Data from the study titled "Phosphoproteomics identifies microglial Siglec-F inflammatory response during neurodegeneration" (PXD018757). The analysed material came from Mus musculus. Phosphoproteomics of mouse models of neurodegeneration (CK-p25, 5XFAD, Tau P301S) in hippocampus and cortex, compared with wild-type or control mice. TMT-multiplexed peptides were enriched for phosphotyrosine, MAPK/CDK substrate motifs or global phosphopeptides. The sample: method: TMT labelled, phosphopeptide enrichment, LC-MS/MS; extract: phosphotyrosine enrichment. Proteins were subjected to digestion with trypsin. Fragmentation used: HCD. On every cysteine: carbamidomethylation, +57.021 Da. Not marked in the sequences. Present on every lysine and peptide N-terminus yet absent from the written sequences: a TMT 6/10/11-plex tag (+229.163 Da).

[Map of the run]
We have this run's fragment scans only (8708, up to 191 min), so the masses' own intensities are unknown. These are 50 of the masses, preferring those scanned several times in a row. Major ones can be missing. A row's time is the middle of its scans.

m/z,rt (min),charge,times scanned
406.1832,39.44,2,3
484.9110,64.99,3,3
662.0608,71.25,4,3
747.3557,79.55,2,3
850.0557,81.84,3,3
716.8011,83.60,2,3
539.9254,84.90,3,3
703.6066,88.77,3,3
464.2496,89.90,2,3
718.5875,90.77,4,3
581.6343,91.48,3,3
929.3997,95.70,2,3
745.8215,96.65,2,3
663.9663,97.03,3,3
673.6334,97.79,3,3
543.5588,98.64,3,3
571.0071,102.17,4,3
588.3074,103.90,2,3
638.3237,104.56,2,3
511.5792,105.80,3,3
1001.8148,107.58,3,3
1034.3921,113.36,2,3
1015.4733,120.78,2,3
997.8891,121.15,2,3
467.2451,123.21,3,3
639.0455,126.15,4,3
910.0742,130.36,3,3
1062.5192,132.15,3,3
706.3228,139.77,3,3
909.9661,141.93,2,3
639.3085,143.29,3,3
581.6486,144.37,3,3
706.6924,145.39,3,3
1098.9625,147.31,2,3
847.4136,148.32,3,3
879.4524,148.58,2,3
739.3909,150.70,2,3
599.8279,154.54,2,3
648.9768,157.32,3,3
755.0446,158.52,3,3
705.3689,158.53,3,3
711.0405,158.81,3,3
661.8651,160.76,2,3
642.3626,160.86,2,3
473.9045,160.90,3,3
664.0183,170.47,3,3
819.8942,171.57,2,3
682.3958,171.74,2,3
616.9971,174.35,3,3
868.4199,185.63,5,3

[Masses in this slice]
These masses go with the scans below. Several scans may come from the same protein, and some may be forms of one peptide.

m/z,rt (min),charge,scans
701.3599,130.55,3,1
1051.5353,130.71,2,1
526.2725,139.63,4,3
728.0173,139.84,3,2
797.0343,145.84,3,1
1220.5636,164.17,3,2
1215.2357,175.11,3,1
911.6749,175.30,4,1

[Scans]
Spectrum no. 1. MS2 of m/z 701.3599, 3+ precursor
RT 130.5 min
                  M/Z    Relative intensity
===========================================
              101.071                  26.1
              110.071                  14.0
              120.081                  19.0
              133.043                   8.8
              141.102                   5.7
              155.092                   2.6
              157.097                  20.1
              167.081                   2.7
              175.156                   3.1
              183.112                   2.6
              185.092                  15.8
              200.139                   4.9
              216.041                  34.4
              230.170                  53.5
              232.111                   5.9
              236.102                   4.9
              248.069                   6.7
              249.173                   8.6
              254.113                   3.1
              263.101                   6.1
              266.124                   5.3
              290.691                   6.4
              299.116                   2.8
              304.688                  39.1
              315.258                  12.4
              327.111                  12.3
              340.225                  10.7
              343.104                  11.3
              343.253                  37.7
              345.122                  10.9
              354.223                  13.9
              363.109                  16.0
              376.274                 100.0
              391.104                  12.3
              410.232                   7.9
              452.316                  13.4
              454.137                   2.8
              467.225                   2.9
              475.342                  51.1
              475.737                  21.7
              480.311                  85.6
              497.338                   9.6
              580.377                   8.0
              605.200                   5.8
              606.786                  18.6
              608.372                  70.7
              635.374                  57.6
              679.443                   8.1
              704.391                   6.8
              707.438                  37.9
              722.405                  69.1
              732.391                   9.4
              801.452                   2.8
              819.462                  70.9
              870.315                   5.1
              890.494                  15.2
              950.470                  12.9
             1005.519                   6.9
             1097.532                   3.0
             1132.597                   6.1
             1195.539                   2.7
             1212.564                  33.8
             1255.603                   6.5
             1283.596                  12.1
Hits:
#1 LHQVY(+79.97)FDAPSCVK, firm, 99%
From: Synaptophysin (Syp, Q62277)
Peak assignments: Q immonium = 101.071, H immonium = 110.071, F immonium = 120.081, C(cam) immonium = 133.043, int PS-28 = 157.097, int PS-18 = 167.081, int PS = 185.092, Y(ph) immonium = 216.041, tag ion = 230.170, int SC = 248.069, int FD = 263.101, int HQ = 266.124, b3^2 = 304.688, a1 = 315.258, int PSC-18 = 327.111, int VY(+79.97) = 343.104, b1 = 343.253, int PSC = 345.122, b4^2 = 354.223, int Y(+79.97)F-28 = 363.109, y1 = 376.274, int Y(+79.97)F = 391.104, y5^2 = 410.232, a2 = 452.316, b5-17^2 = 467.225, y2 = 475.342, b5^2 = 475.737, b2 = 480.311, a3 = 580.377, int VY(+79.97)FD = 605.200, b7^2 = 606.786, b3 = 608.372, y3 = 635.374, a4 = 679.443, y4-18 = 704.391, b4 = 707.438, y4 = 722.405, y5-18 = 801.452, y5 = 819.462, y6 = 890.494, b5 = 950.470, y7 = 1005.519, b6 = 1097.532, b7-17 = 1195.539, b7 = 1212.564, a8 = 1255.603, b8 = 1283.596

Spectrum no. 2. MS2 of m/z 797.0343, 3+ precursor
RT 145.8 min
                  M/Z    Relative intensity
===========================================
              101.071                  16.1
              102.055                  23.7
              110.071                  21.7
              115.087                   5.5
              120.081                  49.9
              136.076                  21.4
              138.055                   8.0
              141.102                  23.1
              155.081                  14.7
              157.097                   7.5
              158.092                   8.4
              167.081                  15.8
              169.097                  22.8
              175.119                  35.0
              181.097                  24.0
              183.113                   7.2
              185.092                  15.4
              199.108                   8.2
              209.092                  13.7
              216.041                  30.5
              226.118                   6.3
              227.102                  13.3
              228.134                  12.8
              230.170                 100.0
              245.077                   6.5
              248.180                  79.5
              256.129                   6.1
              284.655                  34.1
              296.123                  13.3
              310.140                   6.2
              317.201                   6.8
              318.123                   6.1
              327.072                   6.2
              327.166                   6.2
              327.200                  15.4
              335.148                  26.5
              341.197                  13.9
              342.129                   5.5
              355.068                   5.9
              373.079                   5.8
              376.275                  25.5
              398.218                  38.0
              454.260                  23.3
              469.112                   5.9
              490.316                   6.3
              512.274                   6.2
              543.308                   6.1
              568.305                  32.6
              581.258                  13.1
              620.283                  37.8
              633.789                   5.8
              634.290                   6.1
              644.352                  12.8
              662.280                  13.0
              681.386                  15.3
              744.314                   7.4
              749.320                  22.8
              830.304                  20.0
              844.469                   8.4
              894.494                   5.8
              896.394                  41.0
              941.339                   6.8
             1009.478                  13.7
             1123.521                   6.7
Hits:
#1 SHNLNVEY(+79.97)NIFEGVECR, firm, 99%
From: Dihydropyrimidinase-related protein 4 (Dpysl4, O35098)
Peak assignments: E immonium = 102.055, H immonium = 110.071, F immonium = 120.081, Y immonium = 136.076, int GV = 157.097, y1-17 = 158.092, y1 = 175.119, Y(ph) immonium = 216.041, int NL = 228.134, tag ion = 230.170, b3^2 = 284.655, b1 = 317.201, y2-17 = 318.123, int LNV = 327.200, y2 = 335.148, b4^2 = 341.197, int EY(+79.97)-18 = 355.068, int EY(+79.97) = 373.079, b5^2 = 398.218, b2 = 454.260, b7^2 = 512.274, b3 = 568.305, y5 = 620.283, b8^2 = 633.789, b8^2 iso1 = 634.290, b4 = 681.386, y6 = 749.320, b6 = 894.494, y7 = 896.394, y8 = 1009.478, y9 = 1123.521

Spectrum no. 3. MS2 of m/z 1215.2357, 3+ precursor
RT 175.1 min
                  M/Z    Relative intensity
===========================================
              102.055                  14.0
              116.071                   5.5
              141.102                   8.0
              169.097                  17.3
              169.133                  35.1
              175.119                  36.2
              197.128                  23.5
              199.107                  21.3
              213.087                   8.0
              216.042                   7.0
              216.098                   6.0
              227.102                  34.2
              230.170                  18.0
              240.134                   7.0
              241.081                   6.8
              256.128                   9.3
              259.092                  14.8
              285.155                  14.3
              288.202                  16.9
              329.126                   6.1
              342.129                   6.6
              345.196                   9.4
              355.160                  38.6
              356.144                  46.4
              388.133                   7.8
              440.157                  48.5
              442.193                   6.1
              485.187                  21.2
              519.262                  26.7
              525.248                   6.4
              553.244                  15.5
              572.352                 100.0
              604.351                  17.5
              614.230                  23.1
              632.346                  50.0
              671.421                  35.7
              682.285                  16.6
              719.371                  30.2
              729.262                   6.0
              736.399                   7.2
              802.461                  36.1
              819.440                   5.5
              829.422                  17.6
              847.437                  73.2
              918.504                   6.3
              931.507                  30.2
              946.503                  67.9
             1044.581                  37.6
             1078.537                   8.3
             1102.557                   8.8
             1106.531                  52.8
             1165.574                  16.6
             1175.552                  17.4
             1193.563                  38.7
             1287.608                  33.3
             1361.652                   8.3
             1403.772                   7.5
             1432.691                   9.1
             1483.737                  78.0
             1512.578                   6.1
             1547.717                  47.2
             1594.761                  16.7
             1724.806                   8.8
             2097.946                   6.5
Hits:
#1 DSSLSQVCSPAADPEEEEPVY(+79.97)IEMVGNILR, firm, 99%
From: Neuronal tyrosine-phosphorylated phosphoinositide-3-kinase adapter 2 (Nyap2, Q8BM65)
Peak assignments: E immonium = 102.055, int PA-28 = 141.102, int PA = 169.097, int PV-28 = 169.133, y1 = 175.119, int PV = 197.128, int PE-28 = 199.107, int DP = 213.087, Y(ph) immonium = 216.042, int SQ = 216.098, int PE = 227.102, tag ion = 230.170, int PAA = 240.134, int EE-18 = 241.081, int SPA = 256.128, int EE = 259.092, int GNI = 285.155, y2 = 288.202, int DPE = 342.129, b1 = 345.196, int PAAD = 355.160, int PEE = 356.144, int EEE = 388.133, int PVY(+79.97) = 440.157, int PEEE = 485.187, b3 = 519.262, int PVY(+79.97)I = 553.244, y5 = 572.352, a4 = 604.351, int PEEEE = 614.230, b4 = 632.346, y6 = 671.421, int PVY(+79.97)IE = 682.285, b5 = 719.371, y7 = 802.461, a6 = 819.440, b6-18 = 829.422, b6 = 847.437, a7 = 918.504, y8 = 931.507, b7 = 946.503, y9 = 1044.581, a8 = 1078.537, b8 = 1106.531, a9 = 1165.574, b9-18 = 1175.552, b9 = 1193.563, y10 = 1287.608, b11 = 1361.652, b12 = 1432.691, y12 = 1483.737, b13 = 1547.717, y13-18 = 1594.761, y14-17 = 1724.806

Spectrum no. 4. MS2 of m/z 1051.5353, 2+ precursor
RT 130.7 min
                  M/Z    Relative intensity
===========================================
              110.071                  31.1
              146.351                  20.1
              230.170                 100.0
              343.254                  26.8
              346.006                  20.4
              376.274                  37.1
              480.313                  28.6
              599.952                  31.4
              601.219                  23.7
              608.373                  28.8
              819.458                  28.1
Same neutral mass as scan 1, at another charge and at about the same time. Recurring here: that scan's b1, b2, b3, y1 and y5.
Hits:
#1 LHQVY(+79.97)FDAPSCVK, good, 90%
From: Synaptophysin (Syp, Q62277)
Peak assignments: H immonium = 110.071, tag ion = 230.170, b1 = 343.254, y1 = 376.274, b2 = 480.313, b3 = 608.373, y5 = 819.458

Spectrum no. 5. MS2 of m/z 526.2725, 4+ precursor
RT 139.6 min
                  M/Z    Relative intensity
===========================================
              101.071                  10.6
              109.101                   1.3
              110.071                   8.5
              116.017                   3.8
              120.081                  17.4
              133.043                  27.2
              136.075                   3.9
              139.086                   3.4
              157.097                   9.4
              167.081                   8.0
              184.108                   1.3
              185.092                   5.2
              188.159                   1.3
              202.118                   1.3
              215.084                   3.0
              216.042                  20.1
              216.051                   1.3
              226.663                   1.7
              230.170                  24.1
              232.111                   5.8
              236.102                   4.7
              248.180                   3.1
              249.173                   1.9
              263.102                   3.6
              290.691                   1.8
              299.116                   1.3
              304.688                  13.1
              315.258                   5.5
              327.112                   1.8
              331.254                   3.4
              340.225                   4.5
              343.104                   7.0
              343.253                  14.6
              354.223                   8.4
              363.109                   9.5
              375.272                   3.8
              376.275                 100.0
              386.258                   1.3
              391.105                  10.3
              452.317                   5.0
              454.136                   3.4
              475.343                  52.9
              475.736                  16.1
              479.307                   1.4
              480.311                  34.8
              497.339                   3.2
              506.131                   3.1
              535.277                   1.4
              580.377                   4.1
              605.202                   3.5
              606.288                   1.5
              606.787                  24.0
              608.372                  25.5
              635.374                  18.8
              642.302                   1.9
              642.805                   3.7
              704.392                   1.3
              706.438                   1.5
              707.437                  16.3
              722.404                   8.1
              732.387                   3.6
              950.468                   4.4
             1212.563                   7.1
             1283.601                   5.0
The same neutral mass as scan 1, at another charge, but 9 min later. Shared peaks include that scan's b5^2, b7, b7^2, b8, y1, y2, y3 and y4.
Hits:
#1 LHQVY(+79.97)FDAPSCVK, firm, 99%
From: Synaptophysin (Syp, Q62277)
Peak assignments: Q immonium = 101.071, H immonium = 110.071, F immonium = 120.081, C(cam) immonium = 133.043, Y immonium = 136.075, int PS-28 = 157.097, int PS-18 = 167.081, int PS = 185.092, Y(ph) immonium = 216.042, tag ion = 230.170, int FD = 263.102, b3^2 = 304.688, a1 = 315.258, int VY(+79.97) = 343.104, b1 = 343.253, b4^2 = 354.223, int Y(+79.97)F-28 = 363.109, y1 = 376.275, int Y(+79.97)F = 391.105, a2 = 452.317, y2 = 475.343, b5^2 = 475.736, b2 = 480.311, int Y(+79.97)FD = 506.131, a3 = 580.377, int VY(+79.97)FD = 605.202, b7^2 = 606.787, b3 = 608.372, y3 = 635.374, b8^2 = 642.302, y4-18 = 704.392, b4 = 707.437, y4 = 722.404, b5 = 950.468, b7 = 1212.563, b8 = 1283.601

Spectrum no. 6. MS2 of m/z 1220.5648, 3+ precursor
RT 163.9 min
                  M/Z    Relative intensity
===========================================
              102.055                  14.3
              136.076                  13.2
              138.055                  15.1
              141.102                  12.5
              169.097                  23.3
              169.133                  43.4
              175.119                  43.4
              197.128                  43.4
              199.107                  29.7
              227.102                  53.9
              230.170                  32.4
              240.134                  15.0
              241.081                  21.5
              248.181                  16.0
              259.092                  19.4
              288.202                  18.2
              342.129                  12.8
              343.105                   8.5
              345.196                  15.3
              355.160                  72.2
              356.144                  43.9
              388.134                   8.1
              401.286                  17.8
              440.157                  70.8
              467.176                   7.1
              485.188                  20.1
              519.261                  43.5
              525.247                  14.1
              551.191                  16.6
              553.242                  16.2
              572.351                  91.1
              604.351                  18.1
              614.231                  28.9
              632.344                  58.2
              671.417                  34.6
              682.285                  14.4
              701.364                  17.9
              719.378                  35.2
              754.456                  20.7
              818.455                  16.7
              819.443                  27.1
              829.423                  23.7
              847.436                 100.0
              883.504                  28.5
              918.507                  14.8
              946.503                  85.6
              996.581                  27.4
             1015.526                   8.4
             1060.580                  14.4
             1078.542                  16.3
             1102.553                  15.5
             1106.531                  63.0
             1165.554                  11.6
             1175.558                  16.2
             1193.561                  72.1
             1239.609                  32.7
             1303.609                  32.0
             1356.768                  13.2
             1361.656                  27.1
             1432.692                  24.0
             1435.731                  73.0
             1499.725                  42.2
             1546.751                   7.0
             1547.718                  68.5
Relative to scan 3, the neutral mass is about 15.99 Da heavier. Recurring here: scan 3's b9, b11, b12, b13, y1, y2, y5 and y6. Shifted by that mass: that scan's y7 to 818.455, y9 to 1060.580, y10 to 1303.609, y12 to 1499.725.
Hits:
#1 DSSLSQVCSPAADPEEEEPVY(+79.97)IEM(+15.99)VGNILR, firm, 99%
From: Neuronal tyrosine-phosphorylated phosphoinositide-3-kinase adapter 2 (Nyap2, Q8BM65)
Peak assignments: E immonium = 102.055, Y immonium = 136.076, int PA-28 = 141.102, int PA = 169.097, int PV-28 = 169.133, y1 = 175.119, int PV = 197.128, int PE-28 = 199.107, int PE = 227.102, tag ion = 230.170, int PAA = 240.134, int EE-18 = 241.081, int EE = 259.092, y2 = 288.202, int DPE = 342.129, int VY(+79.97) = 343.105, b1 = 345.196, int PAAD = 355.160, int PEE = 356.144, int EEE = 388.134, y3 = 401.286, int PVY(+79.97) = 440.157, int PEEE = 485.188, b3 = 519.261, int PVY(+79.97)I = 553.242, y5 = 572.351, a4 = 604.351, int PEEEE = 614.231, b4 = 632.344, y6 = 671.417, int PVY(+79.97)IE = 682.285, b5-18 = 701.364, b5 = 719.378, y7-64 = 754.456, y7 = 818.455, a6 = 819.443, b6-18 = 829.423, b6 = 847.436, a7 = 918.507, b7 = 946.503, y9-64 = 996.581, y9 = 1060.580, a8 = 1078.542, b8 = 1106.531, b9-18 = 1175.558, b9 = 1193.561, y10-64 = 1239.609, y10 = 1303.609, b11 = 1361.656, b12 = 1432.692, y12-64 = 1435.731, y12 = 1499.725, b13 = 1547.718

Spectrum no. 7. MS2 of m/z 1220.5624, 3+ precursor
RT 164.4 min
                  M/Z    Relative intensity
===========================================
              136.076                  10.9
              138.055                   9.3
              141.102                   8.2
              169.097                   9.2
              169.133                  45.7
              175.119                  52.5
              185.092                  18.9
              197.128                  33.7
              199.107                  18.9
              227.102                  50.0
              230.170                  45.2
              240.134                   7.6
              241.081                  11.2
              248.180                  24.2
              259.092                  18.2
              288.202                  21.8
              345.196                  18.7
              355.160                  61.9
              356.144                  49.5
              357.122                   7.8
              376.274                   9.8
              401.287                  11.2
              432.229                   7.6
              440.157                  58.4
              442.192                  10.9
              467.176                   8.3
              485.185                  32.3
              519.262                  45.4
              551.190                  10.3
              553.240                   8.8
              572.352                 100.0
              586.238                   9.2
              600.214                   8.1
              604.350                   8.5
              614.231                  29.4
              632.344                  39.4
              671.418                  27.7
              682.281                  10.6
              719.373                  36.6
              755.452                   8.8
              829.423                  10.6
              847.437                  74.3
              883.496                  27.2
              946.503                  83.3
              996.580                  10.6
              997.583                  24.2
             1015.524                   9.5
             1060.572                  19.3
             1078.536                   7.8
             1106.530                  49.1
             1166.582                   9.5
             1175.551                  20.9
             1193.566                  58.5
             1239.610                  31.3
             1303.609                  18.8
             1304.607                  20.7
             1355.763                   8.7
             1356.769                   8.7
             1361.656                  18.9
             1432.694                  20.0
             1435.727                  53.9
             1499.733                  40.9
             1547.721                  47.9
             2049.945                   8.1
The same precursor as scan 6. Shared peaks include scan 6's y1, y2, y3, y5, y6, y9, y10 and y12.
Hits:
#1 DSSLSQVCSPAADPEEEEPVY(+79.97)IEM(+15.99)VGNILR, firm, 99%
From: Neuronal tyrosine-phosphorylated phosphoinositide-3-kinase adapter 2 (Nyap2, Q8BM65)
Peak assignments: Y immonium = 136.076, int PA-28 = 141.102, int PA = 169.097, int PV-28 = 169.133, y1 = 175.119, int SP = 185.092, int PV = 197.128, int PE-28 = 199.107, int PE = 227.102, tag ion = 230.170, int PAA = 240.134, int EE-18 = 241.081, int EE = 259.092, y2 = 288.202, b1 = 345.196, int PAAD = 355.160, int PEE = 356.144, int Y(+79.97)I = 357.122, y3 = 401.287, b2 = 432.229, int PVY(+79.97) = 440.157, int PEEE = 485.185, b3 = 519.262, int PVY(+79.97)I = 553.240, y5 = 572.352, a4 = 604.350, int PEEEE = 614.231, b4 = 632.344, y6 = 671.418, int PVY(+79.97)IE = 682.281, b5 = 719.373, b6-18 = 829.423, b6 = 847.437, y8-64 = 883.496, b7 = 946.503, y9-64 = 996.580, y9 = 1060.572, a8 = 1078.536, b8 = 1106.530, b9-18 = 1175.551, b9 = 1193.566, y10-64 = 1239.610, y10 = 1303.609, y10 iso1 = 1304.607, b11 = 1361.656, b12 = 1432.694, y12-64 = 1435.727, y12 = 1499.733, b13 = 1547.721

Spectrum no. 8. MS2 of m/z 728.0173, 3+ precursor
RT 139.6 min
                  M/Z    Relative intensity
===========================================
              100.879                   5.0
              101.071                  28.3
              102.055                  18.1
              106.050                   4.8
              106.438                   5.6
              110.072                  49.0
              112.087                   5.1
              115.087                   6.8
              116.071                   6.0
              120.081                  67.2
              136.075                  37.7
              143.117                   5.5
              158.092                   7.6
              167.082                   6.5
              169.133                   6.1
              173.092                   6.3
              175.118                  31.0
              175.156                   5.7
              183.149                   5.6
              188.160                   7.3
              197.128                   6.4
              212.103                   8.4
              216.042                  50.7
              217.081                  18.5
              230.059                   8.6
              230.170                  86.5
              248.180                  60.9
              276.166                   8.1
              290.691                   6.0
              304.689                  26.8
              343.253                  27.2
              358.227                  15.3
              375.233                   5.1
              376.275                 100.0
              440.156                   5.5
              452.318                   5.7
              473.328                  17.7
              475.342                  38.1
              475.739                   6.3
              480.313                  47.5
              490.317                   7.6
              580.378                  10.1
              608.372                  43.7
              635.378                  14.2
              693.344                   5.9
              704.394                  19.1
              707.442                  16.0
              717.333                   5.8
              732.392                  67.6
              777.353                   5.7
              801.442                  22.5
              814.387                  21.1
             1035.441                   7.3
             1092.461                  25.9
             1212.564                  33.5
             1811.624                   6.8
Against scan 5, this peptide measures about 79.97 Da heavier. Shared peaks include that scan's b3, b3^2, b4, b5^2, b7, y1, y2 and y3.
Hits:
#1 LHQVY(+79.97)FDAPS(+79.97)CVK, firm, 99%
From: Synaptophysin (Syp, Q62277)
Peak assignments: Q immonium = 101.071, H immonium = 110.072, F immonium = 120.081, Y immonium = 136.075, Y(ph) immonium = 216.042, tag ion = 230.170, b3^2 = 304.689, b1 = 343.253, y1 = 376.275, a2 = 452.318, y2 = 475.342, b5^2 = 475.739, b2 = 480.313, a3 = 580.378, b3 = 608.372, y3 = 635.378, y4-98 = 704.394, b4 = 707.442, y5-98 = 801.442, b7 = 1212.564

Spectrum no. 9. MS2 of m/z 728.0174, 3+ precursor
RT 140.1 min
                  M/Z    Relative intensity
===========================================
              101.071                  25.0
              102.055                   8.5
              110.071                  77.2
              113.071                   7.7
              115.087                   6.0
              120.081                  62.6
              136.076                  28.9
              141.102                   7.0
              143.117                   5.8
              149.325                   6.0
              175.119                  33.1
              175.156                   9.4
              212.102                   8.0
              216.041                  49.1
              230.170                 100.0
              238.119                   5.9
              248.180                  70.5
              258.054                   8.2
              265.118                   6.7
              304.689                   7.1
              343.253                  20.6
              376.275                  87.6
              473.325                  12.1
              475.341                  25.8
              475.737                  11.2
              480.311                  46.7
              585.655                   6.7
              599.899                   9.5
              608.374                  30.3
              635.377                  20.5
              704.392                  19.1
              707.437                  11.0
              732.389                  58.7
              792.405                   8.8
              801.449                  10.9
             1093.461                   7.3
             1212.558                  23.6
The same precursor as scan 8. Shared peaks include scan 8's b3, b3^2, b4, b5^2, b7, y1, y2 and y3.
Hits:
#1 LHQVY(+79.97)FDAPS(+79.97)CVK, firm, 99%
From: Synaptophysin (Syp, Q62277)
Peak assignments: Q immonium = 101.071, H immonium = 110.071, F immonium = 120.081, Y immonium = 136.076, Y(ph) immonium = 216.041, tag ion = 230.170, b3^2 = 304.689, b1 = 343.253, y1 = 376.275, y2 = 475.341, b5^2 = 475.737, b2 = 480.311, b3 = 608.374, y3 = 635.377, y4-98 = 704.392, b4 = 707.437, y5-98 = 801.449, b7 = 1212.558

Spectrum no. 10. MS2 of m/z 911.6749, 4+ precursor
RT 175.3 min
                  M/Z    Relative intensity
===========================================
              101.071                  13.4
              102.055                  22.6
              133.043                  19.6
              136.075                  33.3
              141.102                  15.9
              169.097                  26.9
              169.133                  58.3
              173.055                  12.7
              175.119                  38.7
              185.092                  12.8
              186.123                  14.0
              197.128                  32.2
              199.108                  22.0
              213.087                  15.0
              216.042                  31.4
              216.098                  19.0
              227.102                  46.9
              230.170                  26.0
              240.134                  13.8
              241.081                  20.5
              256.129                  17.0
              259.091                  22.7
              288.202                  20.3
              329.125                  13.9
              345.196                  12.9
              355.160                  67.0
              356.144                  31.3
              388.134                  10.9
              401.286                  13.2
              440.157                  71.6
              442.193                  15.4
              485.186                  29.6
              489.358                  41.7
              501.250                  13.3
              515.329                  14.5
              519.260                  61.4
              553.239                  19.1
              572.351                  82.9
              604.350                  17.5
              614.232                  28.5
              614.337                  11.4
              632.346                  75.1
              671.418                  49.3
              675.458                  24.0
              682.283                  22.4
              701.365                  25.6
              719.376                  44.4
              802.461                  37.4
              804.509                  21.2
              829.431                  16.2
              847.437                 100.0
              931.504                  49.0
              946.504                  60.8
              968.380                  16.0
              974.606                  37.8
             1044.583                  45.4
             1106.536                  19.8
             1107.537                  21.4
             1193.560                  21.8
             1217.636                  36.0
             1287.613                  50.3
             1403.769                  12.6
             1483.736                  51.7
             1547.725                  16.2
The same neutral mass as scan 3, at another charge and at about the same time. The peaks in common include scan 3's y2, y5, y6, y7, y8, y9, y10 and y12.
Hits:
#1 DSSLSQVCSPAADPEEEEPVY(+79.97)IEMVGNILR, firm, 98%
From: Neuronal tyrosine-phosphorylated phosphoinositide-3-kinase adapter 2 (Nyap2, Q8BM65)
Peak assignments: Q immonium = 101.071, E immonium = 102.055, C(cam) immonium = 133.043, Y immonium = 136.075, int PA-28 = 141.102, int PA = 169.097, int PV-28 = 169.133, y1 = 175.119, int SP = 185.092, int PV = 197.128, int PE-28 = 199.108, int DP = 213.087, Y(ph) immonium = 216.042, int SQ = 216.098, int PE = 227.102, tag ion = 230.170, int PAA = 240.134, int EE-18 = 241.081, int SPA = 256.129, int EE = 259.091, y2 = 288.202, b1 = 345.196, int PAAD = 355.160, int PEE = 356.144, int EEE = 388.134, y3 = 401.286, int PVY(+79.97) = 440.157, int PEEE = 485.186, b3-18 = 501.250, y4 = 515.329, b3 = 519.260, int PVY(+79.97)I = 553.239, y5 = 572.351, a4 = 604.350, int PEEEE = 614.232, b4-18 = 614.337, b4 = 632.346, y6 = 671.418, int PVY(+79.97)IE = 682.283, b5-18 = 701.365, b5 = 719.376, y7 = 802.461, b6-18 = 829.431, b6 = 847.437, y8 = 931.504, b7 = 946.504, y9 = 1044.583, b8 = 1106.536, b8 iso1 = 1107.537, b9 = 1193.560, y10 = 1287.613, y12 = 1483.736, b13 = 1547.725

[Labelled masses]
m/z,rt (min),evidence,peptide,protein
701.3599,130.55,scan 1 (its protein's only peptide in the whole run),LHQVY(+79.97)FDAPSCVK,Syp (rests on one peptide)
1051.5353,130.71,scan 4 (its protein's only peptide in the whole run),LHQVY(+79.97)FDAPSCVK,Syp (rests on one peptide)
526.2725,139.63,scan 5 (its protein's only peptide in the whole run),LHQVY(+79.97)FDAPSCVK,Syp (rests on one peptide)
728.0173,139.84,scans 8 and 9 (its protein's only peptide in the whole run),LHQVY(+79.97)FDAPS(+79.97)CVK,Syp (rests on one peptide)
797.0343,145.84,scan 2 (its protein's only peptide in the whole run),SHNLNVEY(+79.97)NIFEGVECR,Dpysl4 (rests on one peptide)
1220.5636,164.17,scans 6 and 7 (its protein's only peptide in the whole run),DSSLSQVCSPAADPEEEEPVY(+79.97)IEM(+15.99)VGNILR,Nyap2 (rests on one peptide)
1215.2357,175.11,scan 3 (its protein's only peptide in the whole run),DSSLSQVCSPAADPEEEEPVY(+79.97)IEMVGNILR,Nyap2 (rests on one peptide)
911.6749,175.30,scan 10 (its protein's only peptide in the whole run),DSSLSQVCSPAADPEEEEPVY(+79.97)IEMVGNILR,Nyap2 (rests on one peptide)